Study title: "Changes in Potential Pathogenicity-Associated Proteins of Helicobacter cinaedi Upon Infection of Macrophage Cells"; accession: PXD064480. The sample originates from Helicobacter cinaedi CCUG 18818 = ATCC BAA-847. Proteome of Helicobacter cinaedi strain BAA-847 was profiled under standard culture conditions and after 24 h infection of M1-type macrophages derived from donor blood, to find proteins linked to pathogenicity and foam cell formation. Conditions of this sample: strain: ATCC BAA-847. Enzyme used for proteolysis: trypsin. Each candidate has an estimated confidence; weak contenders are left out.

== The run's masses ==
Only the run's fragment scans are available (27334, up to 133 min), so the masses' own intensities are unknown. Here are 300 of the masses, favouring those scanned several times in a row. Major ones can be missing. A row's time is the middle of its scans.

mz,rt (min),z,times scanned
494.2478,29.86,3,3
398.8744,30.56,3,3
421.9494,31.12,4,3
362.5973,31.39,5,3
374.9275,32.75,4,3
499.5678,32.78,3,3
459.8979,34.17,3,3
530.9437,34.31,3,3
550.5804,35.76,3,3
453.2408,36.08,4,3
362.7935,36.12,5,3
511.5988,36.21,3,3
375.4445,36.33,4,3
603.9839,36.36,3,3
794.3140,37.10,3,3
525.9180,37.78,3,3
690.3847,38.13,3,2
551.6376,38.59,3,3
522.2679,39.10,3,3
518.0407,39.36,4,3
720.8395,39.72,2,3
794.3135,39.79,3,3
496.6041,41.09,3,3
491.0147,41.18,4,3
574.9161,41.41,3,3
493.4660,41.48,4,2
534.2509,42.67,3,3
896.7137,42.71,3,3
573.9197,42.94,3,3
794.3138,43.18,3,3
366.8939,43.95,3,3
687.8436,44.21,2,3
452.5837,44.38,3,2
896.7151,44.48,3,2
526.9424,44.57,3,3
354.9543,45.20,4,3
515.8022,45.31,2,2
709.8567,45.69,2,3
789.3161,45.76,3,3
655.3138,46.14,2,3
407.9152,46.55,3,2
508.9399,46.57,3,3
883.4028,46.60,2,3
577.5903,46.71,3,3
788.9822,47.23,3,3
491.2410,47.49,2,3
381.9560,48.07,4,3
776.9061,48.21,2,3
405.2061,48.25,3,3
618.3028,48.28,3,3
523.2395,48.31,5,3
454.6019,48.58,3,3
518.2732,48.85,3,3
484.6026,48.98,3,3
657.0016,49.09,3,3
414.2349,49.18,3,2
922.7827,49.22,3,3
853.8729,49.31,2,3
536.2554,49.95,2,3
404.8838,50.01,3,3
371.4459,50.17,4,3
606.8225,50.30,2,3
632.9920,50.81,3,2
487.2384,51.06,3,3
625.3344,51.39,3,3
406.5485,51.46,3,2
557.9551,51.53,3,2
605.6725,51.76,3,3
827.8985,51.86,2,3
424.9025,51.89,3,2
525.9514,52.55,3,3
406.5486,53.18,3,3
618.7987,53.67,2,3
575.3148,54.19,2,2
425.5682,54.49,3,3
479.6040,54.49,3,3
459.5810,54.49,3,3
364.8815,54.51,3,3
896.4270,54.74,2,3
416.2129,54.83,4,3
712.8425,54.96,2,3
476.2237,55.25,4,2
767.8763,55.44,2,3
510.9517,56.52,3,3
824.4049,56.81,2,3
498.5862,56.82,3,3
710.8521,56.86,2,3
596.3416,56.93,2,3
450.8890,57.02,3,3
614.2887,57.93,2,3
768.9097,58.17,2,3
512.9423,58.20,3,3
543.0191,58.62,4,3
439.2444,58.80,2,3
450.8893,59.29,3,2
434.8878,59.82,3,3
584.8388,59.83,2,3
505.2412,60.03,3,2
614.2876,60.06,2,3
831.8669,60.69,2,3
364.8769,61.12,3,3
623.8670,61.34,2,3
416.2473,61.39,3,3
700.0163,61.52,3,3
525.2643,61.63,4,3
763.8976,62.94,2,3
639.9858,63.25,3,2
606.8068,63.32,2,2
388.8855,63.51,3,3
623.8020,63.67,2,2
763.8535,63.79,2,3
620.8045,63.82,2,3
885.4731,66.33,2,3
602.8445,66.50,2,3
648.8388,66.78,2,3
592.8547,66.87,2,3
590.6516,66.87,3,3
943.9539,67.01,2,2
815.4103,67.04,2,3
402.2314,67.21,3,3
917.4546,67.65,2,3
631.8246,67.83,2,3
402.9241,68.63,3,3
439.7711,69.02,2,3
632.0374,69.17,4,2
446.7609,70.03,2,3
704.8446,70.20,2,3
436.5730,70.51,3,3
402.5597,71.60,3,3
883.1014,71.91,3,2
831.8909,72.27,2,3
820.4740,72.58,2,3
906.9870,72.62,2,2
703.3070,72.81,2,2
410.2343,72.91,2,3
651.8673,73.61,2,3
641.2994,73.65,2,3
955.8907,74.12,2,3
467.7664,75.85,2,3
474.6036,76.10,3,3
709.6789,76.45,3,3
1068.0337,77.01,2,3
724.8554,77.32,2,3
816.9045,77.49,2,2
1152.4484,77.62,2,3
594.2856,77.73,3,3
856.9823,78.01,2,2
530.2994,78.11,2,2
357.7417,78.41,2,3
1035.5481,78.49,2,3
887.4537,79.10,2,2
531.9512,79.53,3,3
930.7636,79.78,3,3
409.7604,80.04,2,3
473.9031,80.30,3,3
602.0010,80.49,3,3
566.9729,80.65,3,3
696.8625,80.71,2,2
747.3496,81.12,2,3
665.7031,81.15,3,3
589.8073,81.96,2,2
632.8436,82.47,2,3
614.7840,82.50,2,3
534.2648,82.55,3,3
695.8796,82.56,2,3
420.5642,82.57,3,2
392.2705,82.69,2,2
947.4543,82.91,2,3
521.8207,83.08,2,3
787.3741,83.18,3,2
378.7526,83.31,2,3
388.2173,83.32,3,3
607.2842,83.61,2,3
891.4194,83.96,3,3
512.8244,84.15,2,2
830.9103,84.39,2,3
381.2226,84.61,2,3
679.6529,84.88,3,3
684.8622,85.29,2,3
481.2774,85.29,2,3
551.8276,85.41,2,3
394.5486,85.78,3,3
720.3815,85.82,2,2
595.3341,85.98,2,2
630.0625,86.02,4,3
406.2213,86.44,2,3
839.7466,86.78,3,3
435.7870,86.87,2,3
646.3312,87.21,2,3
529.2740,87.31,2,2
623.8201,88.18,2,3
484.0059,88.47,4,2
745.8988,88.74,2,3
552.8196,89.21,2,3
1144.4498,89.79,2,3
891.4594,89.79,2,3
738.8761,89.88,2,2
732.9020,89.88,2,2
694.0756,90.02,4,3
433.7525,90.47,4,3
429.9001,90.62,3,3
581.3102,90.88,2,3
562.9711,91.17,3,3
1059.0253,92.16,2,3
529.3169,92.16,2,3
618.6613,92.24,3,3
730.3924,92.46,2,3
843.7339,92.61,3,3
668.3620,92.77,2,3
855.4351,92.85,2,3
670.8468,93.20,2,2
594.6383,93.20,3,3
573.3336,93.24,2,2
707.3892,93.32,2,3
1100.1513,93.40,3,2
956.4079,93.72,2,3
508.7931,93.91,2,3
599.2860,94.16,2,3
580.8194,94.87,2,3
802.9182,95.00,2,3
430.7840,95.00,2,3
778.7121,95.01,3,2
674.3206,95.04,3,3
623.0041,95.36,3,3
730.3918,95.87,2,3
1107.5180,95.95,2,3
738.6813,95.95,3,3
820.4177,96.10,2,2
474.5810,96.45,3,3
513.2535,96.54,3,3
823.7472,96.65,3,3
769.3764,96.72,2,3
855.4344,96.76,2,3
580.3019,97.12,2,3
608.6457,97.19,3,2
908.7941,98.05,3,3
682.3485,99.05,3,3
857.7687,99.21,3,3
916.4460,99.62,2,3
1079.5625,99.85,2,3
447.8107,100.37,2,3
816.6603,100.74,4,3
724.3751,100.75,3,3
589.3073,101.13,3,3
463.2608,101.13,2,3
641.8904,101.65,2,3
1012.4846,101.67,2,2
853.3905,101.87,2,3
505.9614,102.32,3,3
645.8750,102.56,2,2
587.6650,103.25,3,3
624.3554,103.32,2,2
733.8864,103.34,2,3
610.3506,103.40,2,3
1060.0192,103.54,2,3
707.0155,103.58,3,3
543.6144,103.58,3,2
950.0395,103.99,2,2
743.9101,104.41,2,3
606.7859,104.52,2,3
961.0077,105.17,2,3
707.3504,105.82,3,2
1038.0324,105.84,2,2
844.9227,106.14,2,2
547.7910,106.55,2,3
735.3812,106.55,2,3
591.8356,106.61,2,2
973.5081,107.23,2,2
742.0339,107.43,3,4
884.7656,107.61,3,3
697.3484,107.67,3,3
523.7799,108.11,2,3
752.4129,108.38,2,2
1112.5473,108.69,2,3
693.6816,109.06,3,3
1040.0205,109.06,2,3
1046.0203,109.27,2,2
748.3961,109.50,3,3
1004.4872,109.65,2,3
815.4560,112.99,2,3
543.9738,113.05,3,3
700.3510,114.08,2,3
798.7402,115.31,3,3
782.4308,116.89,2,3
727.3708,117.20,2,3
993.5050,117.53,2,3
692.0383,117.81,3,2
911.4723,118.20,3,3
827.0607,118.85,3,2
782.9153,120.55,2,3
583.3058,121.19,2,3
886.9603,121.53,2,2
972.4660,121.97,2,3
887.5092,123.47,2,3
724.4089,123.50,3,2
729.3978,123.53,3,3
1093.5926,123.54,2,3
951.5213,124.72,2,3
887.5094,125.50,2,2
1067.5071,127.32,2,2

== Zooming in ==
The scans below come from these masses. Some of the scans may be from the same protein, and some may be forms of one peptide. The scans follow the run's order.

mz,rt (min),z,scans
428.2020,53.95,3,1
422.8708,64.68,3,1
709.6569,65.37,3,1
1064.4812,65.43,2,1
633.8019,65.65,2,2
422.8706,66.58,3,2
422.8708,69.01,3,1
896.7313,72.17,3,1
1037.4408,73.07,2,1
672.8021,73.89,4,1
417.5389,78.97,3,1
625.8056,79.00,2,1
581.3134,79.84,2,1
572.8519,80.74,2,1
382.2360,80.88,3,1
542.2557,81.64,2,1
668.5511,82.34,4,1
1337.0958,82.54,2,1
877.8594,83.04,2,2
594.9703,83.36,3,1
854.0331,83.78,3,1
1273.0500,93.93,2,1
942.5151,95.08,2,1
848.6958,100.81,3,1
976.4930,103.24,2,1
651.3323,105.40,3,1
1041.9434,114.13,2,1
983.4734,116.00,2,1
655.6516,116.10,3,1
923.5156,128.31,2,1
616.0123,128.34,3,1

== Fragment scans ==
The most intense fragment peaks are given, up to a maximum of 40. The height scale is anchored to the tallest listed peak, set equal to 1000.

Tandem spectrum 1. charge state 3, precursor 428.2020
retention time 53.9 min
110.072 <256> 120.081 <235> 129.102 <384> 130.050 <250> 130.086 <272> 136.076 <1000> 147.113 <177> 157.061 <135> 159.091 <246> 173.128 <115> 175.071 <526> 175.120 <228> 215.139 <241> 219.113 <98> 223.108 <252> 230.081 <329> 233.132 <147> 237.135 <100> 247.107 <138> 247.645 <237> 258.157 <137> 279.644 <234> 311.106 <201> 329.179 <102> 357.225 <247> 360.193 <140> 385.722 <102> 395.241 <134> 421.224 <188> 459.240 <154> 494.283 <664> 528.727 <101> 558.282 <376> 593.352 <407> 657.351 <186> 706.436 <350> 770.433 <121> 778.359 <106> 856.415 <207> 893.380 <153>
Fragment annotation:
ion	m/z
imm. Y	136.076
y4-CH4SO	494.283
a2	175.071
y5-CH4SO	593.352
y4	558.282
y6-CH4SO	706.436
imm. H	110.072
y3-CH4SO	357.225
y4-CH4SO(2+)	247.645
y4(2+)	279.644
y1	175.120
y3	421.224
y5	657.351
y7(2+)	459.240
int. M[+15.9949]LV	360.193
y2-CH4SO	258.157
y6	770.433
y6(2+)	385.722
y5(2+)	329.179
Best match: DSYM[+15.9949]LVHVM[+15.9949]R
Assignment confidence: confident, 99%
From: Truncated flagellin modification protein (pseA, A0AAI8QFV6)

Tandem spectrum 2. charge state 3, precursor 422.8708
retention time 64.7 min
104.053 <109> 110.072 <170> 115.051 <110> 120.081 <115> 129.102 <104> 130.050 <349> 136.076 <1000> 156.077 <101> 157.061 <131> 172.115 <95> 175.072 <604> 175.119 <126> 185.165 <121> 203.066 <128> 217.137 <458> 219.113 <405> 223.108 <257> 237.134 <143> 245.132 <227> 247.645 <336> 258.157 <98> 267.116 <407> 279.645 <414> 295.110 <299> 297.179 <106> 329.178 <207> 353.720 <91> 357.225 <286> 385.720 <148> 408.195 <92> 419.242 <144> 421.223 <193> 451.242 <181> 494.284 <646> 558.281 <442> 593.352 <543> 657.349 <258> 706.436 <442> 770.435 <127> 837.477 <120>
Compared with scan 1, this peptide measures about 15.99 Da lighter. The peaks in common include scan 1's y1, y3, y4, y4(2+), y5, y5(2+), y6 and y6(2+). Moved by the same mass, divided by the ion's charge: scan 1's y7(2+) to 451.242.
Fragment annotation:
ion	m/z
imm. Y	136.076
y4-CH4SO	494.284
a2	175.072
y5-CH4SO	593.352
y4	558.281
y6-CH4SO	706.436
y4(2+)	279.645
y4-CH4SO(2+)	247.645
y3-CH4SO	357.225
y5	657.349
y5(2+)	329.178
y3	421.223
y7(2+)	451.242
imm. H	110.072
y6(2+)	385.720
y7-CH4SO(2+)	419.242
b2	203.066
y6	770.435
y1	175.119
y7-CH4SO	837.477
imm. M	104.053
y5-CH4SO(2+)	297.179
y2-CH4SO	258.157
int. YML	408.195
y6-CH4SO(2+)	353.720
Best match: DSYMLVHVM[+15.9949]R
Assignment confidence: confident, 99%
From: Truncated flagellin modification protein (pseA, A0AAI8QFV6)

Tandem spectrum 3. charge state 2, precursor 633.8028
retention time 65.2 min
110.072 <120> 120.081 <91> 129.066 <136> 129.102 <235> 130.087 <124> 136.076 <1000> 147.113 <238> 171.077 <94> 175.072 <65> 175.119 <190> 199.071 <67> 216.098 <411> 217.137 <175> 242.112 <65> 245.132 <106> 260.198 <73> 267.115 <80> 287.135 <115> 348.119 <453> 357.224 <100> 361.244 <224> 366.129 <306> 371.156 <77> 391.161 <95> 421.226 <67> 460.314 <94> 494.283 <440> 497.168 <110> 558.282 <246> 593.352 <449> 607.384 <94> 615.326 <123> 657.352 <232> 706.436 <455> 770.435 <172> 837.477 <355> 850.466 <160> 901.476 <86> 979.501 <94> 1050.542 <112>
The same neutral mass as scan 2, at another charge. Recurring here: that scan's y1, y3, y4, y5 and y6.
Fragment annotation:
ion	m/z
imm. Y	136.076
y6-CH4SO	706.436
b3-H2O	348.119
y5-CH4SO	593.352
y4-CH4SO	494.283
y7-CH4SO	837.477
b3	366.129
y4	558.282
y5	657.352
y1	175.119
y6	770.435
imm. H	110.072
b4	497.168
y3-CH4SO	357.224
y7	901.476
y3	421.226
a2	175.072
Best match: DSYMLVHVM[+15.9949]R
Assignment confidence: confident, 99%
From: Truncated flagellin modification protein (pseA, A0AAI8QFV6)

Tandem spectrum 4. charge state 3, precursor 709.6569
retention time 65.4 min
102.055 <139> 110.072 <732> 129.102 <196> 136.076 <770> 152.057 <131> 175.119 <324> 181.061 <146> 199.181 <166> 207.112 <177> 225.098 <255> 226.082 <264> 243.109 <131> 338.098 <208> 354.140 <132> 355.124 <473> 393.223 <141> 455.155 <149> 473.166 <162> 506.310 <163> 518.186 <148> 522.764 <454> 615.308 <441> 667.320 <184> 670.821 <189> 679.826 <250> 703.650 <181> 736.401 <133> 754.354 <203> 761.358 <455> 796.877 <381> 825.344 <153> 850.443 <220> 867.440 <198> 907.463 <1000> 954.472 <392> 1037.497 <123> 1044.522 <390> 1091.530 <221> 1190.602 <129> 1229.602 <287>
Fragment annotation:
ion	m/z
y8	907.463
imm. Y	136.076
imm. H	110.072
b3-NH3	355.124
y14(2+)	761.358
y9(2+)	522.764
y12(2+)	615.308
y9	1044.522
y15(2+)	796.877
y1	175.119
y12	1229.602
b2-NH3	226.082
b2-H2O	225.098
y13(2+)	679.826
y7	850.443
y13-H2O(2+)	670.821
precursor-H2O(3+)	703.650
y4	506.310
b4-NH3	518.186
y3	393.223
imm. E	102.055
y6	736.401
b3-H2O	354.140
b2	243.109
Best match: QNEYAYEGGAHGNTEIAFR
Assignment confidence: confident, 99%
From: DUF3298 domain-containing protein (HCBAA847_0883, A0AAI8MM99)

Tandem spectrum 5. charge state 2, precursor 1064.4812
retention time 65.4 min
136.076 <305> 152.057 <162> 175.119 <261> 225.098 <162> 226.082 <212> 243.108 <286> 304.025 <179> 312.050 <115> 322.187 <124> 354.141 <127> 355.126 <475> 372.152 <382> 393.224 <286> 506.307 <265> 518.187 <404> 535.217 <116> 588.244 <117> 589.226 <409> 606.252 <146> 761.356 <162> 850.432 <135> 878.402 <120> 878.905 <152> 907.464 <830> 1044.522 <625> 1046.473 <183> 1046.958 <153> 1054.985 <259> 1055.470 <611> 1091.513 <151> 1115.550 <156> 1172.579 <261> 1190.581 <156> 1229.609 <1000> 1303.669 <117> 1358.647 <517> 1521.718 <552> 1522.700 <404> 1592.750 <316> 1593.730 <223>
Fragment annotation:
ion	m/z
y12	1229.609
y8	907.464
y9	1044.522
precursor-NH3(2+)	1055.470
y14	1521.718
y13	1358.647
b3-NH3	355.126
b5-NH3	589.226
b4-NH3	518.187
b3	372.152
y15	1592.750
imm. Y	136.076
y3	393.224
b2	243.108
y4	506.307
y11	1172.579
y1	175.119
precursor-H2O(2+)	1054.985
b2-NH3	226.082
y14(2+)	761.356
b2-H2O	225.098
y10	1115.550
y16(2+) 13C	878.905
b5	606.252
y7	850.432
b3-H2O	354.141
y2	322.187
y16(2+)	878.402
b5-H2O	588.244
b4	535.217
Best match: QNEYAYEGGAHGNTEIAFR at M+1
Assignment confidence: confident, 99%
From: DUF3298 domain-containing protein (HCBAA847_0883, A0AAI8MM99)

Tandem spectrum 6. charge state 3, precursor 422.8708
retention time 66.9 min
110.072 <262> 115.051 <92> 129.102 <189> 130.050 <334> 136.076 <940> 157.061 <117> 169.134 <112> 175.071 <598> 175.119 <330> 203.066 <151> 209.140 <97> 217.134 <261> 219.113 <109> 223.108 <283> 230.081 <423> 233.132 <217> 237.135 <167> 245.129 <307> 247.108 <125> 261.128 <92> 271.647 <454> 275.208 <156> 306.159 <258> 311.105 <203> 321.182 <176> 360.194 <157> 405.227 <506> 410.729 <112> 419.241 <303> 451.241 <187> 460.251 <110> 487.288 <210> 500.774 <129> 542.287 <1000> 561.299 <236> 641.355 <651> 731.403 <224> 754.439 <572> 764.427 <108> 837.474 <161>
Same precursor as scan 2, but 2 min later. A modification may sit on another residue here, which would move the fragments between the two sites. Shared peaks include scan 2's b2, y1 and y7(2+).
Fragment annotation:
ion	m/z
y4	542.287
imm. Y	136.076
y5	641.355
a2	175.071
y6	754.439
y3	405.227
y4(2+)	271.647
y1	175.119
y7-CH4SO(2+)	419.241
imm. H	110.072
y2	306.159
int. M[+15.9949]L-CO	233.132
int. YM[+15.9949]	311.105
y7(2+)	451.241
y5(2+)	321.182
int. VH	237.135
y7-CH4SO	837.474
int. M[+15.9949]LV	360.194
b2	203.066
int. VH-CO	209.140
int. M[+15.9949]L	261.128
Best match: DSYM[+15.9949]LVHVMR
Assignment confidence: confident, 99%
From: Truncated flagellin modification protein (pseA, A0AAI8QFV6)

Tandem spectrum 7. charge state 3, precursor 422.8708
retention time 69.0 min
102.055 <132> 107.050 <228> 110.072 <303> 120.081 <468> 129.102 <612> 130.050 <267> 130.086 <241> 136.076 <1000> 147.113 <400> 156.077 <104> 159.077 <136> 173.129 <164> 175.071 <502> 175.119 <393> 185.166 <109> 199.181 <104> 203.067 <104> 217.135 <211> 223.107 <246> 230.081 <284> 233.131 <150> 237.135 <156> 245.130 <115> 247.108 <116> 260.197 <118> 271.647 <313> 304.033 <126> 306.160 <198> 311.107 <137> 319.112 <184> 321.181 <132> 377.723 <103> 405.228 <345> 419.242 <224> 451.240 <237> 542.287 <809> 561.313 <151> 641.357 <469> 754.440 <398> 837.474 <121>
The same precursor as scan 2, but 4 min later. A modification may sit on another residue here, which would move the fragments between the two sites. Shared peaks include scan 2's b2, y1 and y7(2+).
Fragment annotation:
ion	m/z
imm. Y	136.076
y4	542.287
a2	175.071
y5	641.357
y6	754.440
y1	175.119
y3	405.228
y4(2+)	271.647
imm. H	110.072
y7(2+)	451.240
y7-CH4SO(2+)	419.242
y2	306.160
int. VH	237.135
int. YM[+15.9949]	311.107
y5(2+)	321.181
y7-CH4SO	837.474
b2	203.067
y6(2+)	377.723
Best match: DSYM[+15.9949]LVHVMR
Assignment confidence: confident, 99%
From: Truncated flagellin modification protein (pseA, A0AAI8QFV6)

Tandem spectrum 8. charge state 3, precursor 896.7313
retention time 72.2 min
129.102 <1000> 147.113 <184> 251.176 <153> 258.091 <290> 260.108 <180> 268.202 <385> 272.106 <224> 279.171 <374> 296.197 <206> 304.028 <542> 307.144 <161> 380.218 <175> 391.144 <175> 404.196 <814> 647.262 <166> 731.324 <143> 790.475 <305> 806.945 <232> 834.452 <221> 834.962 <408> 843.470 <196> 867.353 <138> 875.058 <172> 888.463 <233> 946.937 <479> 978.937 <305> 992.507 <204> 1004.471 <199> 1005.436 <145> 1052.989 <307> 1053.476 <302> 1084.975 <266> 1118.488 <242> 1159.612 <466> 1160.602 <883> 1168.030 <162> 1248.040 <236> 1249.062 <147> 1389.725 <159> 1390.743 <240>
Fragment annotation:
ion	m/z
y1-H2O	129.102
y3	404.196
y17-CH4SO(2+)	946.937
y17(2+)	978.937
y19(2+)	1084.975
b2-NH3	272.106
y1	147.113
y5-CH4SO	647.262
y2	307.144
b6	731.324
y7	867.353
Best match: KC[+57.0215]VMPDTRPGITFDSDGVC[+57.0215]M[+15.9949]PC[+57.0215]K at M+1
Assignment confidence: fairly confident, 90%
From: Truncated flagellin modification protein (pseA, A0AAI8QFV6)

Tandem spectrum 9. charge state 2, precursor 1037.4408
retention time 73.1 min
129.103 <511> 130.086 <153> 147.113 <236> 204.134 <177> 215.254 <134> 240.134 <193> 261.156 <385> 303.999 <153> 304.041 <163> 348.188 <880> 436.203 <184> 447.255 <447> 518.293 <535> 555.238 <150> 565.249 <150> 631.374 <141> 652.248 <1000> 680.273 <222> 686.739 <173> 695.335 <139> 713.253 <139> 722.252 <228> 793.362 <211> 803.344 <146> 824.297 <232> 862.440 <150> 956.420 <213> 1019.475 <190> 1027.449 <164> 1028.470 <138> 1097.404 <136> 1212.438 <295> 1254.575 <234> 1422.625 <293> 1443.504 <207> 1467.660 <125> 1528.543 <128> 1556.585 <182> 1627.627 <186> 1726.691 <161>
Fragment annotation:
ion	m/z
b5	652.248
y4	348.188
y6	518.293
y1-H2O	129.103
y5	447.255
y3	261.156
b10	1212.438
y14	1422.625
y1	147.113
b7	824.297
b12(2+)	722.252
b12	1443.504
b14	1627.627
b13	1556.585
y2	204.134
b11(2+)	686.739
b15	1726.691
y1-NH3	130.086
y9	862.440
y7	631.374
b12-H2O(2+)	713.253
b9	1097.404
Best match: YRGC[+57.0215]N[+0.9840]GDSWDC[+57.0215]AIAVSGGK
Assignment confidence: confident, 98%
From: Truncated flagellin modification protein (pseA, A0AAI8QFV6)

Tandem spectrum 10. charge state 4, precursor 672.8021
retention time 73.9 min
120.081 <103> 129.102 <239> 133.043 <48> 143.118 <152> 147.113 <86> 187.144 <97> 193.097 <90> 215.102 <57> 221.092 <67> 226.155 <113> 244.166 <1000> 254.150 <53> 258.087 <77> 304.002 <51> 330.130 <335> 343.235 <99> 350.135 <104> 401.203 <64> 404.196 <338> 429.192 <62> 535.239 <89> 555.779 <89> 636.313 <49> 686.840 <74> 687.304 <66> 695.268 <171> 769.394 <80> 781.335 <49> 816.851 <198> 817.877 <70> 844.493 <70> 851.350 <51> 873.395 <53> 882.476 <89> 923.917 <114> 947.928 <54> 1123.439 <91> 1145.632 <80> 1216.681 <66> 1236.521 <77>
Fragment annotation:
ion	m/z
y3	404.196
y1-H2O	129.102
y5	695.268
int. FDS	350.135
imm. F	120.081
b4	535.239
y1	147.113
b12(2+)	686.840
b14(2+)	817.877
y7	851.350
b11(2+)	636.313
imm. C(cam)	133.043
Best match: KC[+57.0215]VM[+15.9949]PDTRPGITFDSDGVC[+57.0215]MPC[+57.0215]K at M+1
Assignment confidence: fairly confident, 85%
Other candidates: another sequence or form (doubtful, 15%)
From: Truncated flagellin modification protein (pseA, A0AAI8QFV6)

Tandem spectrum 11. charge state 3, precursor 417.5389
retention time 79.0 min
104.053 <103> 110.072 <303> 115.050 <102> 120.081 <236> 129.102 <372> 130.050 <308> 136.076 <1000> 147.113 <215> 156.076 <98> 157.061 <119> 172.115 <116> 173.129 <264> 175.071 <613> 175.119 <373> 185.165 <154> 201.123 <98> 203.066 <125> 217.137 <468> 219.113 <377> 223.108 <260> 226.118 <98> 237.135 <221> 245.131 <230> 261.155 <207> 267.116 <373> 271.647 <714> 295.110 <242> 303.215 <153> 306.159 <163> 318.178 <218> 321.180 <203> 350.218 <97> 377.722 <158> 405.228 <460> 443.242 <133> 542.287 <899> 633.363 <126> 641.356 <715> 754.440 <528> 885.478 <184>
Relative to scan 2, the neutral mass is about 16.00 Da lighter. Shared peaks include scan 2's b2 and y1. Shifted by that mass, divided by the ion's charge: scan 2's y3 to 405.228, y4 to 542.287, y4(2+) to 271.647, y5 to 641.356, y5(2+) to 321.180.
Fragment annotation:
ion	m/z
imm. Y	136.076
y4	542.287
y5	641.356
y4(2+)	271.647
a2	175.071
y6	754.440
int. ML-CO	217.137
y3	405.228
y1	175.119
int. YM-CO	267.116
imm. H	110.072
int. YM	295.110
int. ML	245.131
int. VH	237.135
y5(2+)	321.180
y7	885.478
y2	306.159
y6(2+)	377.722
y7(2+)	443.242
b2	203.066
imm. M	104.053
int. LVH	350.218
Best match: DSYMLVHVMR
Assignment confidence: confident, 99%
From: Truncated flagellin modification protein (pseA, A0AAI8QFV6)

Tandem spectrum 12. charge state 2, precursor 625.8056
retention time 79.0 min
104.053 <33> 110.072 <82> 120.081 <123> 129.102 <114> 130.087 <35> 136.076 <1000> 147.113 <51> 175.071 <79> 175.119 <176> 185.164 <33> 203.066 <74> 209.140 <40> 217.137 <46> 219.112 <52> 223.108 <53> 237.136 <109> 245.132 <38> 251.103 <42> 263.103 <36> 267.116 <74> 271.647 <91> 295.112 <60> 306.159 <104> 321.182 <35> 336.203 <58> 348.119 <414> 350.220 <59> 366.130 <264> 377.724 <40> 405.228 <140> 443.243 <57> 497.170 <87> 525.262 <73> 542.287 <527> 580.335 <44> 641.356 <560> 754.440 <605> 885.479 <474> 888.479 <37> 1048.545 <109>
Same neutral mass as scan 11, in a different charge state and at about the same time. Shared peaks include that scan's y3, y4, y5, y5(2+), y6, y6(2+), y7 and y7(2+).
Fragment annotation:
ion	m/z
imm. Y	136.076
y6	754.440
y5	641.356
y4	542.287
y7	885.479
b3-H2O	348.119
b3	366.130
y1	175.119
y3	405.228
int. VH	237.136
y8	1048.545
y2	306.159
b4	497.170
imm. H	110.072
a2	175.071
int. YM-CO	267.116
b2	203.066
y4-NH3	525.262
int. YM	295.112
int. LVH	350.220
int. VHV	336.203
y7(2+)	443.243
int. SY-CO	223.108
int. ML-CO	217.137
int. SY	251.103
y6(2+)	377.724
int. VH-CO	209.140
int. ML	245.132
y5(2+)	321.182
imm. M	104.053
Best match: DSYMLVHVMR
Assignment confidence: confident, 99%
From: Truncated flagellin modification protein (pseA, A0AAI8QFV6)

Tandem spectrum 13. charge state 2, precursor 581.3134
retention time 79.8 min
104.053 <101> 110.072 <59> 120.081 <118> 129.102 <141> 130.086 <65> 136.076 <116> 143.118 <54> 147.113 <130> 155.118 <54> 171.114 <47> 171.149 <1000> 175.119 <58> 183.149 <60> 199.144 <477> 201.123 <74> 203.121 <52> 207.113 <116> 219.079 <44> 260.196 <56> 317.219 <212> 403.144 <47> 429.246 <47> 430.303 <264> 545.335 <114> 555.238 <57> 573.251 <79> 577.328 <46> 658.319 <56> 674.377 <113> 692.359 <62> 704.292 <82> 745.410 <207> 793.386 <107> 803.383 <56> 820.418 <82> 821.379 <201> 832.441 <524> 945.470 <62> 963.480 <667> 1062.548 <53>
Fragment annotation:
ion	m/z
a2	171.149
y9	963.480
y8	832.441
b2	199.144
y4	430.303
y3	317.219
y7	745.410
y1-H2O	129.102
y1	147.113
y5	545.335
y6	674.377
imm. M	104.053
y1-NH3	130.086
y9-H2O	945.470
y2	260.196
int. LG-CO	143.118
y10	1062.548
int. SAED	403.144
int. LG	171.114
int. MS	219.079
Best match: VVMSAEDLGIK
Assignment confidence: confident, 99%
From: DUF3298 domain-containing protein (HCBAA847_0883, A0AAI8MM99)

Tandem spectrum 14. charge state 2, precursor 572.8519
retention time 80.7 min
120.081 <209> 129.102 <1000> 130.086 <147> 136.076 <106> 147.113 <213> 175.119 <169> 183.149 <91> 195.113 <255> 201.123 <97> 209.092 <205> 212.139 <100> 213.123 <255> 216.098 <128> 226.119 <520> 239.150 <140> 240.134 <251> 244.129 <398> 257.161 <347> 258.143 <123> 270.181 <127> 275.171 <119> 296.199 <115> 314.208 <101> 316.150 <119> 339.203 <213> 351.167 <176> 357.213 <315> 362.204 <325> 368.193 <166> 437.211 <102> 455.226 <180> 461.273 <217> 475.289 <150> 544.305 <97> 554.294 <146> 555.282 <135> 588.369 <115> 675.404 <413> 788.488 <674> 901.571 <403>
Fragment annotation:
ion	m/z
y1-H2O	129.102
y7	788.488
b2-H2O	226.119
y6	675.404
y8	901.571
b2	244.129
y2-H2O	257.161
y3	362.204
b3	357.213
b3-H2O	339.203
y1	147.113
y4	475.289
y1-NH3	130.086
int. SQ	216.098
y2-NH3	258.143
y2	275.171
int. ILS-H2O	296.199
y5	588.369
int. ILS	314.208
int. LS	201.123
Best match: DKILSLLSQK
Assignment confidence: confident, 99%
From: DUF3298 domain-containing protein (HCBAA847_0883, A0AAI8MM99)

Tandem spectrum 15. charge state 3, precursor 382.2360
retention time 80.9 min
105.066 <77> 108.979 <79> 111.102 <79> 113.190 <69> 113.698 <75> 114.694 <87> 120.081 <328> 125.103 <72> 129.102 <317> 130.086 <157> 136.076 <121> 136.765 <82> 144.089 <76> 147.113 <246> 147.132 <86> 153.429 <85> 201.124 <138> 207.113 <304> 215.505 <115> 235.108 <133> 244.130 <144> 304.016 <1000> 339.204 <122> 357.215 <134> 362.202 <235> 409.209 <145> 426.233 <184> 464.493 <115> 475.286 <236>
The same neutral mass as scan 14, in a different charge state and at about the same time. Shared peaks include that scan's b2, b3, y1, y3 and y4.
Fragment annotation:
ion	m/z
y1-H2O	129.102
y1	147.113
y4	475.286
y3	362.202
y1-NH3	130.086
b2	244.130
b3	357.215
b3-H2O	339.204
Best match: DKILSLLSQK
Assignment confidence: confident, 99%
From: DUF3298 domain-containing protein (HCBAA847_0883, A0AAI8MM99)

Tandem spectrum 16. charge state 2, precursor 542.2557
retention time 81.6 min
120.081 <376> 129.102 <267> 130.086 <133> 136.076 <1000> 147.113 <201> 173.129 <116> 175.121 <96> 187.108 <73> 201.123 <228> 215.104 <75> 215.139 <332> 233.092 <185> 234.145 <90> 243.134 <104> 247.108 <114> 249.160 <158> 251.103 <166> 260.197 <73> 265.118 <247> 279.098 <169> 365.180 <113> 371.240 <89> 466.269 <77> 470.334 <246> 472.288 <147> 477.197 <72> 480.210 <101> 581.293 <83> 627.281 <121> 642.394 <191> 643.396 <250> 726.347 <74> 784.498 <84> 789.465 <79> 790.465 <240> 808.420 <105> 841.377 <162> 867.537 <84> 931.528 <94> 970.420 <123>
Fragment annotation:
ion	m/z
imm. F	120.081
a2	215.139
y1-H2O	129.102
y1	147.113
y7	841.377
y1-NH3	130.086
y8	970.420
y5	627.281
b2	243.134
y4	480.210
y2	234.145
y6	726.347
y8-NH3(2+)	477.197
Best match: IEDVFDMSK
Assignment confidence: confident, 99%
From: DUF3298 domain-containing protein (HCBAA847_0883, A0AAI8MM99)
Further peaks fit a co-eluting peptide: EYFGITPVR/2 at m/z 541.29, with y1 175.121, y3 371.240, y4 472.288, y6 642.394, y7 789.465

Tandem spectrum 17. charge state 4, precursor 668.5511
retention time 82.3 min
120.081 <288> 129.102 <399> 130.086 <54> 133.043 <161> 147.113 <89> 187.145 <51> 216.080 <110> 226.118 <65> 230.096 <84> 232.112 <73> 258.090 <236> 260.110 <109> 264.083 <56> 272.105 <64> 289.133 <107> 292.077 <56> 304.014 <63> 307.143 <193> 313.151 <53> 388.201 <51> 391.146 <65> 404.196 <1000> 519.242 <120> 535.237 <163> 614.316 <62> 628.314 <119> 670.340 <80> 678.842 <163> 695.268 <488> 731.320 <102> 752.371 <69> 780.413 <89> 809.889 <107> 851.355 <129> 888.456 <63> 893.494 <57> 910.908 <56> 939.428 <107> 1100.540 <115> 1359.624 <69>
Fragment annotation:
ion	m/z
y3	404.196
y5	695.268
y1-H2O	129.102
imm. F	120.081
int. PC[+57.0215]	258.090
y2	307.143
y4	535.237
b12(2+)	678.842
imm. C(cam)	133.043
y7	851.355
b4	519.242
b11(2+)	628.314
b14(2+)	809.889
b2	289.133
b17(2+)	939.428
b6	731.320
y1	147.113
int. PC[+57.0215]-CO	230.096
b13(2+)	752.371
int. C[+57.0215]VM	391.146
b2-NH3	272.105
int. C[+57.0215]M	292.077
int. C[+57.0215]M-CO	264.083
y1-NH3	130.086
b3	388.201
Best match: KC[+57.0215]VMPDTRPGITFDSDGVC[+57.0215]MPC[+57.0215]K
Assignment confidence: confident, 99%
From: Truncated flagellin modification protein (pseA, A0AAI8QFV6)

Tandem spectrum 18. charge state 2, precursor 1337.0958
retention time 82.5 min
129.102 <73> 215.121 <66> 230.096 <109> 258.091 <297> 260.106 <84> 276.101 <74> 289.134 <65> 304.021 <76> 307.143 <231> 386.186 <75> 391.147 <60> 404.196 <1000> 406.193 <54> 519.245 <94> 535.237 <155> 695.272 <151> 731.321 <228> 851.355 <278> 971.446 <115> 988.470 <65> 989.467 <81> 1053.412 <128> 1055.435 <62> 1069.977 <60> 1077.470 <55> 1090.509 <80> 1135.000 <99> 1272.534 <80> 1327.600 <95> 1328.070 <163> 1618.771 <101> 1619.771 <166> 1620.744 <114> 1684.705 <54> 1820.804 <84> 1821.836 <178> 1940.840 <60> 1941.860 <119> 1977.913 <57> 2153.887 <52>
Fragment annotation:
ion	m/z
y3	404.196
int. PC[+57.0215]	258.091
y7	851.355
y2	307.143
b6	731.321
b14 13C	1619.771
y4	535.237
y5	695.272
y9	1053.412
b8-NH3	971.446
int. PC[+57.0215]-CO	230.096
b14	1618.771
b4	519.245
int. C[+57.0215]V	260.106
b8 13C	989.467
y3-H2O	386.186
y1-H2O	129.102
b2	289.134
b8	988.470
int. C[+57.0215]VM	391.147
Best match: KC[+57.0215]VMPDTRPGITFDSDGVC[+57.0215]MPC[+57.0215]K at M+2
Assignment confidence: fairly confident, 90%
From: Truncated flagellin modification protein (pseA, A0AAI8QFV6)

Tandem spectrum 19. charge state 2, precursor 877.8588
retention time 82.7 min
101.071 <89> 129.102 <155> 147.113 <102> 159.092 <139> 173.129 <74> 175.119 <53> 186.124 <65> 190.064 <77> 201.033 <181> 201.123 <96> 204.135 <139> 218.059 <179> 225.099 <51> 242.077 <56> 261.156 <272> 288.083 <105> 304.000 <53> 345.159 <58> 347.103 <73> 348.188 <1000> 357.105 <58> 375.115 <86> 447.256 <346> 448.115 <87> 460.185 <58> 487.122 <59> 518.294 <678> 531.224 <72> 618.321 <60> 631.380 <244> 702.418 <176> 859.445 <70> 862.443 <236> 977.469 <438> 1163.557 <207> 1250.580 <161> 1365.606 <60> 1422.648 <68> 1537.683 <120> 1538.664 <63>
Relative to scan 9, the neutral mass is about 319.16 Da lighter. The peaks in common include that scan's y2, y3, y4, y5, y6, y7, y9 and y14.
Fragment annotation:
ion	m/z
y4	348.188
y6	518.294
y10	977.469
y5	447.256
y3	261.156
y7	631.380
y9	862.443
y11	1163.557
b2	218.059
y8	702.418
y12	1250.580
y1-H2O	129.102
y2	204.135
imm. W	159.092
y15	1537.683
int. N[+0.9840]GD	288.083
y1	147.113
int. C[+57.0215]N[+0.9840]GD	448.115
int. N[+0.9840]GDS	375.115
a2	190.064
int. DC[+57.0215]A	347.103
y14	1422.648
y2-H2O	186.124
y13	1365.606
b5-H2O	487.122
int. C[+57.0215]AI	345.159
int. DC[+57.0215]AI	460.185
Best match: GC[+57.0215]N[+0.9840]GDSWDC[+57.0215]AIAVSGGK
Assignment confidence: confident, 98%
From: Truncated flagellin modification protein (pseA, A0AAI8QFV6)

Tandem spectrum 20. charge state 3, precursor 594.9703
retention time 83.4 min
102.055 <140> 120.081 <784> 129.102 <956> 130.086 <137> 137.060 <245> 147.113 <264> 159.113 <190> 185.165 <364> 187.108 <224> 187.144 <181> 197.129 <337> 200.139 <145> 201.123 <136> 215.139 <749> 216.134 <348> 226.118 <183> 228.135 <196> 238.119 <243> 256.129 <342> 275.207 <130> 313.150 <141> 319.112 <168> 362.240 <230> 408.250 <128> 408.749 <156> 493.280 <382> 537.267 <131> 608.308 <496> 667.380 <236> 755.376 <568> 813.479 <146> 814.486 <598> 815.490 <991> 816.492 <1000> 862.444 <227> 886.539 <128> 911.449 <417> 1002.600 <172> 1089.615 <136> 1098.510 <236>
Fragment annotation:
ion	m/z
y1-H2O	129.102
imm. F	120.081
a2	215.139
y6	755.376
y5	608.308
b8-H2O	911.449
y4	493.280
y1	147.113
y9	1098.510
b6-H2O	667.380
y3	362.240
a1	102.055
y1-NH3	130.086
y2	275.207
Best match: ELSNKIEDVFDMSKK
Assignment confidence: confident, 99%
From: DUF3298 domain-containing protein (HCBAA847_0883, A0AAI8MM99)

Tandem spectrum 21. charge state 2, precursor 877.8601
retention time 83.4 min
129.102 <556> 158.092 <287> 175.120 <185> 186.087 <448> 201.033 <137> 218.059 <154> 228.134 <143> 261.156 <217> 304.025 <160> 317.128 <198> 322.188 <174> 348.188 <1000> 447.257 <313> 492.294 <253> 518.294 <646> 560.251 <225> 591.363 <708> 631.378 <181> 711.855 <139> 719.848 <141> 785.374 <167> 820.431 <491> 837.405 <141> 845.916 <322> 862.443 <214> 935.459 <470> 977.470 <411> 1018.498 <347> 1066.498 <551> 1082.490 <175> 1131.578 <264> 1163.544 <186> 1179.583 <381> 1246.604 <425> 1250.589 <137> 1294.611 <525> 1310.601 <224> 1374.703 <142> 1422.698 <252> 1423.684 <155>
Same precursor as scan 19. Shared peaks include that scan's y4, y5, y6, y7, y9, y10, y11 and y12.
Fragment annotation:
ion	m/z
y4	348.188
y6	518.294
y1-H2O	129.102
y10	977.470
y5	447.257
y3	261.156
y9	862.443
y11	1163.544
y7	631.378
b2	218.059
y12	1250.589
Best match: GC[+57.0215]N[+0.9840]GDSWDC[+57.0215]AIAVSGGK
Assignment confidence: fairly confident, 90%
From: Truncated flagellin modification protein (pseA, A0AAI8QFV6)

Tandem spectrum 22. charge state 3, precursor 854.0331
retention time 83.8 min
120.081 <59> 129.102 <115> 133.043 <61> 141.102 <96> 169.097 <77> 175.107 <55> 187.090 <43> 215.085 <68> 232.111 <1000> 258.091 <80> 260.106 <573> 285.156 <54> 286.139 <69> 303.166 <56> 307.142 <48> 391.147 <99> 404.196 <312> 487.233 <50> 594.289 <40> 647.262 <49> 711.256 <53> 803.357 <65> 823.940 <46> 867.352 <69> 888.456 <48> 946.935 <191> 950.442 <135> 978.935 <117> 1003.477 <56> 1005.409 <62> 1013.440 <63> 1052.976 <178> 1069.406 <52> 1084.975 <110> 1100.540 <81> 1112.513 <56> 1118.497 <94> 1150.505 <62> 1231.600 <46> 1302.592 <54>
Fragment annotation:
ion	m/z
a2	232.111
b2	260.106
y3	404.196
y17-CH4SO(2+)	946.935
y19-CH4SO(2+)	1052.976
y17(2+)	978.935
y1-H2O	129.102
y19(2+)	1084.975
b3	391.147
y20-CH4SO(2+)	1118.497
int. PC[+57.0215]	258.091
y7	867.352
y7-CH4SO	803.357
y9-CH4SO	1005.409
y20(2+)	1150.505
a1	133.043
imm. F	120.081
y5	711.256
y9	1069.406
y4-CH4SO	487.233
y5-CH4SO	647.262
y2	307.142
Best match: C[+57.0215]VMPDTRPGITFDSDGVC[+57.0215]M[+15.9949]PC[+57.0215]K at M+1
Assignment confidence: fairly confident, 90%
From: Truncated flagellin modification protein (pseA, A0AAI8QFV6)

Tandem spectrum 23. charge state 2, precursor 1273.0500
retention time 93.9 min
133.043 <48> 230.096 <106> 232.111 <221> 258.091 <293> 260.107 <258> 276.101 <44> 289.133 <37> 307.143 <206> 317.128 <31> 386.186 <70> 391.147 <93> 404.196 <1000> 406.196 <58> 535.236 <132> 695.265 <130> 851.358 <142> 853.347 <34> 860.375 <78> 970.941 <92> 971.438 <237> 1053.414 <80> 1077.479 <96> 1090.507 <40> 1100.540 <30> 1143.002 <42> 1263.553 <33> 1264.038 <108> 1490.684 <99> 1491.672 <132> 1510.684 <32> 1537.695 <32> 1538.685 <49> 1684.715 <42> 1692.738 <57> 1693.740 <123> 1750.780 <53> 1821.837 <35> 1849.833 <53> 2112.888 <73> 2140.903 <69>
Fragment annotation:
ion	m/z
y3	404.196
int. PC[+57.0215]	258.091
b2	260.107
y17(2+) 13C	971.438
a2	232.111
y2	307.143
y7	851.358
y4	535.236
y5	695.265
b15 13C	1693.740
int. PC[+57.0215]-CO	230.096
b13	1490.684
b3	391.147
y17(2+)	970.941
y9	1053.414
b7	860.375
y3-H2O	386.186
b15	1692.738
a1	133.043
y2-H2O	289.133
int. GVC[+57.0215]	317.128
Best match: C[+57.0215]VMPDTRPGITFDSDGVC[+57.0215]MPC[+57.0215]K at M+2
Assignment confidence: fairly confident, 90%
From: Truncated flagellin modification protein (pseA, A0AAI8QFV6)

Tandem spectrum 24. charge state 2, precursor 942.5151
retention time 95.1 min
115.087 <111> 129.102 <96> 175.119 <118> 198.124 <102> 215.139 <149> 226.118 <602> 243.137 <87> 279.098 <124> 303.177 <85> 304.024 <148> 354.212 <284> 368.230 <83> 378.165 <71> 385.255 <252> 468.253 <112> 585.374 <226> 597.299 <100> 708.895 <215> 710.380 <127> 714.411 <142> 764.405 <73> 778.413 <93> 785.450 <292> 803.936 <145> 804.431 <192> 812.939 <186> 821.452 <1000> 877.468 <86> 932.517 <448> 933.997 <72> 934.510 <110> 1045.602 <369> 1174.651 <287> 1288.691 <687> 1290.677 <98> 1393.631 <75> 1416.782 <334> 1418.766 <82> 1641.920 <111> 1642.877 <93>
Fragment annotation:
ion	m/z
y14(2+)	821.452
y11	1288.691
int. PQ	226.118
y8	932.517
y9	1045.602
y12	1416.782
y7	785.450
y10	1174.651
int. PQK	354.212
y3	385.255
y5	585.374
y12(2+)	708.895
y14-NH3(2+)	812.939
a2	215.139
y6	714.411
b6	710.380
y1	175.119
int. PQKN	468.253
b8-H2O	934.510
int. PQ-CO	198.124
int. PQKNE	597.299
b2	243.137
y15-NH3(2+)	877.468
y3-NH3	368.230
y13-NH3(2+)	764.405
precursor-NH3(2+)	933.997
Best match: LEPQKNELFAESLPLR
Assignment confidence: confident, 99%
From: DUF3298 domain-containing protein (HCBAA847_0883, A0AAI8MM99)

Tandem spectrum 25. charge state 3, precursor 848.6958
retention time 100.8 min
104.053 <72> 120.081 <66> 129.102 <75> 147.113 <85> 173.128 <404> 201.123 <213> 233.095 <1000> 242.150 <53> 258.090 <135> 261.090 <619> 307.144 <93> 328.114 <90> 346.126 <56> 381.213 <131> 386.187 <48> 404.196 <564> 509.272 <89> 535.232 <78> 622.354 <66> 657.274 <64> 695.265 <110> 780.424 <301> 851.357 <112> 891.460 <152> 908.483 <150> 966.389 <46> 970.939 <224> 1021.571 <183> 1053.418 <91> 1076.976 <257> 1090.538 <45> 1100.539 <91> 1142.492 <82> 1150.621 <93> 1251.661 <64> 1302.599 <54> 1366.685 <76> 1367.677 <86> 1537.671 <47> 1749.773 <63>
Fragment annotation:
ion	m/z
y3	404.196
y19(2+)	1076.976
y17(2+)	970.939
y7	851.357
y5	695.265
y2	307.144
y9	1053.418
y1	147.113
y20(2+)	1142.492
y4	535.232
y1-H2O	129.102
imm. M	104.053
imm. F	120.081
b16	1749.773
y3-H2O	386.187
y8	966.389
Best match: C[+57.0215]VMPDTRPGITFDSDGVC[+57.0215]MPC[+57.0215]K at M+1
Assignment confidence: fairly confident, 90%
From: Truncated flagellin modification protein (pseA, A0AAI8QFV6)

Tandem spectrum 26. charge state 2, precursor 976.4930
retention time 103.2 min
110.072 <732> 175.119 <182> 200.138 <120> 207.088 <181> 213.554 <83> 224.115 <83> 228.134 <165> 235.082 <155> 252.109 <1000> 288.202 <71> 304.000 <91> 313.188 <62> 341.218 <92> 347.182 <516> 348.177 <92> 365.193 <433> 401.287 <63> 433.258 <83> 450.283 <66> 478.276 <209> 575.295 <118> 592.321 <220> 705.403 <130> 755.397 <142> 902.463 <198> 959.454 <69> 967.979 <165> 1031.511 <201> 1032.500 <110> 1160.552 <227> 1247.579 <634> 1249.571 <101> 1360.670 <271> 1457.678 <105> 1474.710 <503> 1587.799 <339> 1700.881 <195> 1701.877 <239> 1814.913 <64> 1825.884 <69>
Fragment annotation:
ion	m/z
b2	252.109
imm. H	110.072
y10	1247.579
b3-H2O	347.182
y12	1474.710
b3	365.193
y13	1587.799
y11	1360.670
y14 13C	1701.877
y9	1160.552
b5	592.321
b4	478.276
y8	1031.511
y7	902.463
y14	1700.881
y1	175.119
int. NL	228.134
precursor-NH3(2+)	967.979
b2-NH3	235.082
y6	755.397
b6	705.403
int. NL-CO	200.138
b5-NH3	575.295
b9-H2O	1032.500
y12-NH3	1457.678
int. NLL	341.218
a2	224.115
y2	288.202
a4	450.283
y15	1814.913
y3	401.287
Best match: HNLLNLSEEFGC[+57.0215]HLIR
Assignment confidence: confident, 99%
From: a variant or close relative of Truncated flagellin modification protein (pseA, A0AAI8QFV6)

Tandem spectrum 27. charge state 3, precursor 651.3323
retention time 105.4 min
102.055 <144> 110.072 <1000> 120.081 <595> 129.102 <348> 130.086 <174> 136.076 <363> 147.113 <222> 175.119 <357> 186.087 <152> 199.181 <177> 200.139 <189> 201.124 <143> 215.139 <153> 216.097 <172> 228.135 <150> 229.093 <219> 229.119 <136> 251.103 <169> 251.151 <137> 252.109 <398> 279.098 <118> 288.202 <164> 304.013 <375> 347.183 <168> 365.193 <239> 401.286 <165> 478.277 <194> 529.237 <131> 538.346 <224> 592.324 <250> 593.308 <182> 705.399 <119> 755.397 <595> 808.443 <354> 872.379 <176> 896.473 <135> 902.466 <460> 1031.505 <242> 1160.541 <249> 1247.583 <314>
The same neutral mass as scan 26, at another charge, but 2 min later. The peaks in common include that scan's y1, y2, y3, y6, y7, y8, y9 and y10.
Fragment annotation:
ion	m/z
imm. H	110.072
imm. F	120.081
y6	755.397
y7	902.466
b2	252.109
y1	175.119
y10	1247.583
b5	592.324
y9	1160.541
y8	1031.505
b3	365.193
y4	538.346
b4	478.277
int. NL-CO	200.139
b3-H2O	347.183
y3	401.286
y2	288.202
int. NL	228.135
imm. E	102.055
int. LS	201.124
int. HL	251.151
b6	705.399
Best match: HNLLNLSEEFGC[+57.0215]HLIR
Assignment confidence: confident, 99%
From: a variant or close relative of Truncated flagellin modification protein (pseA, A0AAI8QFV6)

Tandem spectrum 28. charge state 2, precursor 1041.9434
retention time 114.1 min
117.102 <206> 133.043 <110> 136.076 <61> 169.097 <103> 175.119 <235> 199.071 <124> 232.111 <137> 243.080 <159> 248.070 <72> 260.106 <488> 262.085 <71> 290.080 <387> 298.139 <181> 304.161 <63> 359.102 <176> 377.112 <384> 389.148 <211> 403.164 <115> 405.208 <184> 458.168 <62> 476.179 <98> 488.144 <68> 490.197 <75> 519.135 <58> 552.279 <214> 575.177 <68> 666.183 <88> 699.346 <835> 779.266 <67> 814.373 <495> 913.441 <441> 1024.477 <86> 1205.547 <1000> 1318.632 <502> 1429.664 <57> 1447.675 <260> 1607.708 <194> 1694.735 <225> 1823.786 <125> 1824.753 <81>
Fragment annotation:
ion	m/z
y9	1205.547
y5	699.346
y10	1318.632
y6	814.373
b2	260.106
y7	913.441
int. C[+57.0215]E	290.080
int. C[+57.0215]ES	377.112
y11	1447.675
y1	175.119
y13	1694.735
y4	552.279
b3	389.148
y12	1607.708
y3	405.208
int. C[+57.0215]ES-H2O	359.102
a2	232.111
y14	1823.786
int. C[+57.0215]EL	403.164
imm. C(cam)	133.043
b4	476.179
y8-H2O	1024.477
int. SC[+57.0215]EL	490.197
int. SC[+57.0215]	248.070
int. C[+57.0215]E-CO	262.085
y2	304.161
b4-H2O	458.168
imm. Y	136.076
y11-H2O	1429.664
Best match: VC[+57.0215]ESC[+57.0215]ELYEVDFFTER
Assignment confidence: confident, 99%
From: DUF3298 domain-containing protein (HCBAA847_0883, A0AAI8MM99)

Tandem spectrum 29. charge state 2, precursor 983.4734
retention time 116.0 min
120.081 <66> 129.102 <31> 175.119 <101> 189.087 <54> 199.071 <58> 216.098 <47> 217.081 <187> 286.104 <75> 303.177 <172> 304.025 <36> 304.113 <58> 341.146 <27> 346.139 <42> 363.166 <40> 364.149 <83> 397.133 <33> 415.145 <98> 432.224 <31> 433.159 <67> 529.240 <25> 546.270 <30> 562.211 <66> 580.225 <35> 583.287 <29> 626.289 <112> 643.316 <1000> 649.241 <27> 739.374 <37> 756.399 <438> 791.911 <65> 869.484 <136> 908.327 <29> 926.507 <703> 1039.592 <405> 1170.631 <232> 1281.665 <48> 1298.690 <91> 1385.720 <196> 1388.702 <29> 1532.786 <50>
Fragment annotation:
ion	m/z
y5	643.316
y8	926.507
y6	756.399
y9	1039.592
y10	1170.631
y12	1385.720
b2	217.081
y2	303.177
y7	869.484
y5-NH3	626.289
y1	175.119
b4-H2O	415.145
y11	1298.690
int. SEF	364.149
b3-H2O	286.104
b4	433.159
imm. F	120.081
b5-H2O	562.211
b2-H2O	199.071
b3	304.113
a2	189.087
y13	1532.786
y11-NH3	1281.665
int. SQ	216.098
int. SEF-H2O	346.139
int. FSQ	363.166
y6-NH3	739.374
b5	580.225
y3	432.224
b6-H2O	649.241
int. PNE	341.146
y4-NH3	529.240
Best match: SESEFSQMLGLLPNEQR at M+1
Assignment confidence: confident, 99%
From: DUF3298 domain-containing protein (HCBAA847_0883, A0AAI8MM99)

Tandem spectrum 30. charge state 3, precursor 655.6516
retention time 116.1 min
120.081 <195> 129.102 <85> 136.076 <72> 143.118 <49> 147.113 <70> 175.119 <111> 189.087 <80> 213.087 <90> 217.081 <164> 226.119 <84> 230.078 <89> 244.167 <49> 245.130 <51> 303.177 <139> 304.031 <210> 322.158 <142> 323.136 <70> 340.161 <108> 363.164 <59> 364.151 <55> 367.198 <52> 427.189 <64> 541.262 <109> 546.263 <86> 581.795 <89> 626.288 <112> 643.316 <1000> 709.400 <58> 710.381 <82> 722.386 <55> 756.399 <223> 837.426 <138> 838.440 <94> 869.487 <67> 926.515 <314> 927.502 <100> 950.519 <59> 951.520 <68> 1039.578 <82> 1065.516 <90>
Fragment annotation:
ion	m/z
y5	643.316
y6	756.399
imm. F	120.081
b2	217.081
y5(2+)	322.158
y2	303.177
y5-NH3	626.288
y1	175.119
y4	546.263
y9	1039.578
a2	189.087
y7	869.487
int. FSQ	363.164
int. SEF	364.151
int. ML	245.130
Best match: SESEFSQMLGLLPNEQR
Assignment confidence: confident, 99%
From: DUF3298 domain-containing protein (HCBAA847_0883, A0AAI8MM99)

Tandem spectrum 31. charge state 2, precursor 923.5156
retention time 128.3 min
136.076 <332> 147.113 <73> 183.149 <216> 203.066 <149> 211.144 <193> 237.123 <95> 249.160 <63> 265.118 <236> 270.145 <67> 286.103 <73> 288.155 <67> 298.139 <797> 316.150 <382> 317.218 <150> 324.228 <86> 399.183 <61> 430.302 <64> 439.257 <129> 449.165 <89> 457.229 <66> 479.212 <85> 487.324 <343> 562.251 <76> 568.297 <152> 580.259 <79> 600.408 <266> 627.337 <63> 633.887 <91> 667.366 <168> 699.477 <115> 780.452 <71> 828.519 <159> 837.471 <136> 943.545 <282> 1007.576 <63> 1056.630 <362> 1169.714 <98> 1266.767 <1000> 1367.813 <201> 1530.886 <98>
Fragment annotation:
ion	m/z
y12	1266.767
b3-H2O	298.139
b3	316.150
y10	1056.630
y5	487.324
imm. Y	136.076
y9	943.545
y6	600.408
int. YT	265.118
int. PI-CO	183.149
y13	1367.813
int. PI	211.144
int. PIIDEV	667.366
y8	828.519
int. PIIDE	568.297
y3	317.218
b2	203.066
int. PIID	439.257
y7	699.477
y14	1530.886
y11	1169.714
int. YT-CO	237.123
y12(2+)	633.887
int. PII	324.228
b4	479.212
b5	580.259
b5-H2O	562.251
y1	147.113
a3	288.155
int. IDEV	457.229
y4	430.302
Best match: DSIYTPIIDEVLGLGLK
Assignment confidence: confident, 99%
From: DUF3298 domain-containing protein (HCBAA847_0883, A0AAI8MM99)

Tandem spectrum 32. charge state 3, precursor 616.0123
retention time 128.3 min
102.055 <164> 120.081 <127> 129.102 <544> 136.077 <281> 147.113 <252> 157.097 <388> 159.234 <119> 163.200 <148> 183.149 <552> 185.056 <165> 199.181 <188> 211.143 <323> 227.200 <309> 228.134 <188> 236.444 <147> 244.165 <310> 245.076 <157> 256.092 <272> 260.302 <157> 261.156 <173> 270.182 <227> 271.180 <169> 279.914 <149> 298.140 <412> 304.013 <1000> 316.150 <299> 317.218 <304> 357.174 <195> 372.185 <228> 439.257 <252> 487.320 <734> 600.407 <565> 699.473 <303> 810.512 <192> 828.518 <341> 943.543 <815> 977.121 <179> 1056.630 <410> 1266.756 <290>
Same neutral mass as scan 31, at another charge and at about the same time. Shared peaks include scan 31's y3, y5, y6, y7, y8, y9, y10 and y12.
Fragment annotation:
ion	m/z
y9	943.543
y5	487.320
y6	600.407
int. PI-CO	183.149
y1-H2O	129.102
b3-H2O	298.140
y10	1056.630
y8	828.518
int. PI	211.143
y5(2+)	244.165
y3	317.218
y7	699.473
b3	316.150
y12	1266.756
imm. Y	136.077
int. PIID	439.257
y1	147.113
int. VLG	270.182
y8-H2O	810.512
int. GLG	228.134
b2-H2O	185.056
imm. E	102.055
int. DE	245.076
Best match: DSIYTPIIDEVLGLGLK
Assignment confidence: confident, 99%
From: DUF3298 domain-containing protein (HCBAA847_0883, A0AAI8MM99)

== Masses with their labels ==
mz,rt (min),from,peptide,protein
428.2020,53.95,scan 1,DSYM[+15.9949]LVHVM[+15.9949]R,pseA
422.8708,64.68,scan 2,DSYMLVHVM[+15.9949]R,pseA
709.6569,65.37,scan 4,QNEYAYEGGAHGNTEIAFR,DUF3298 domain-containing protein (A0AAI8MM99)
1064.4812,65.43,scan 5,QNEYAYEGGAHGNTEIAFR at M+1,DUF3298 domain-containing protein (A0AAI8MM99)
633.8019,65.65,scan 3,DSYMLVHVM[+15.9949]R,pseA
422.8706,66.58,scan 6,DSYM[+15.9949]LVHVMR,pseA
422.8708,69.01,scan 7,DSYM[+15.9949]LVHVMR,pseA
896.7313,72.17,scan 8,KC[+57.0215]VMPDTRPGITFDSDGVC[+57.0215]M[+15.9949]PC[+57.0215]K at M+1,pseA
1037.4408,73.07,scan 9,YRGC[+57.0215]N[+0.9840]GDSWDC[+57.0215]AIAVSGGK,pseA
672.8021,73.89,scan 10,KC[+57.0215]VM[+15.9949]PDTRPGITFDSDGVC[+57.0215]MPC[+57.0215]K at M+1,pseA
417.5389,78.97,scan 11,DSYMLVHVMR,pseA
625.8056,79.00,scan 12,DSYMLVHVMR,pseA
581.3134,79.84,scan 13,VVMSAEDLGIK,DUF3298 domain-containing protein (A0AAI8MM99)
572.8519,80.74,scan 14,DKILSLLSQK,DUF3298 domain-containing protein (A0AAI8MM99)
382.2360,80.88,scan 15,DKILSLLSQK,DUF3298 domain-containing protein (A0AAI8MM99)
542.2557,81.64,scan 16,IEDVFDMSK,DUF3298 domain-containing protein (A0AAI8MM99)
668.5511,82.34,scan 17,KC[+57.0215]VMPDTRPGITFDSDGVC[+57.0215]MPC[+57.0215]K,pseA
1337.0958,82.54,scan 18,KC[+57.0215]VMPDTRPGITFDSDGVC[+57.0215]MPC[+57.0215]K at M+2,pseA
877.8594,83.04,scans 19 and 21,GC[+57.0215]N[+0.9840]GDSWDC[+57.0215]AIAVSGGK,pseA
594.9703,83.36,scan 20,ELSNKIEDVFDMSKK,DUF3298 domain-containing protein (A0AAI8MM99)
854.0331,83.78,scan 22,C[+57.0215]VMPDTRPGITFDSDGVC[+57.0215]M[+15.9949]PC[+57.0215]K at M+1,pseA
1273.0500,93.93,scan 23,C[+57.0215]VMPDTRPGITFDSDGVC[+57.0215]MPC[+57.0215]K at M+2,pseA
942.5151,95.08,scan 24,LEPQKNELFAESLPLR,DUF3298 domain-containing protein (A0AAI8MM99)
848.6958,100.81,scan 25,C[+57.0215]VMPDTRPGITFDSDGVC[+57.0215]MPC[+57.0215]K at M+1,pseA
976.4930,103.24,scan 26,HNLLNLSEEFGC[+57.0215]HLIR,a variant or close relative of pseA
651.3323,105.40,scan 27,HNLLNLSEEFGC[+57.0215]HLIR,a variant or close relative of pseA
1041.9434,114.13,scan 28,VC[+57.0215]ESC[+57.0215]ELYEVDFFTER,DUF3298 domain-containing protein (A0AAI8MM99)
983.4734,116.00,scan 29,SESEFSQMLGLLPNEQR at M+1,DUF3298 domain-containing protein (A0AAI8MM99)
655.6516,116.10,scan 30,SESEFSQMLGLLPNEQR,DUF3298 domain-containing protein (A0AAI8MM99)
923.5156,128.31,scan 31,DSIYTPIIDEVLGLGLK,DUF3298 domain-containing protein (A0AAI8MM99)
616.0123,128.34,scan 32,DSIYTPIIDEVLGLGLK,DUF3298 domain-containing protein (A0AAI8MM99)

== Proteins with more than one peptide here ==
- Scans 1, 2, 3, 6, 7, 8, 9, 10, 11, 12, 17, 18, 19, 21, 22, 23, 25, 26 and 27: 6 peptides of Truncated flagellin modification protein (pseA, A0AAI8QFV6) or of its close relatives.
- Scans 4, 5, 13, 14, 15, 16, 20, 24, 28, 29, 30, 31 and 32: 9 peptides of DUF3298 domain-containing protein (HCBAA847_0883, A0AAI8MM99). These scans cover residues 51-67, 144-159, 255-273, 282-322, 354-364 and 376-392 of its 392 residues.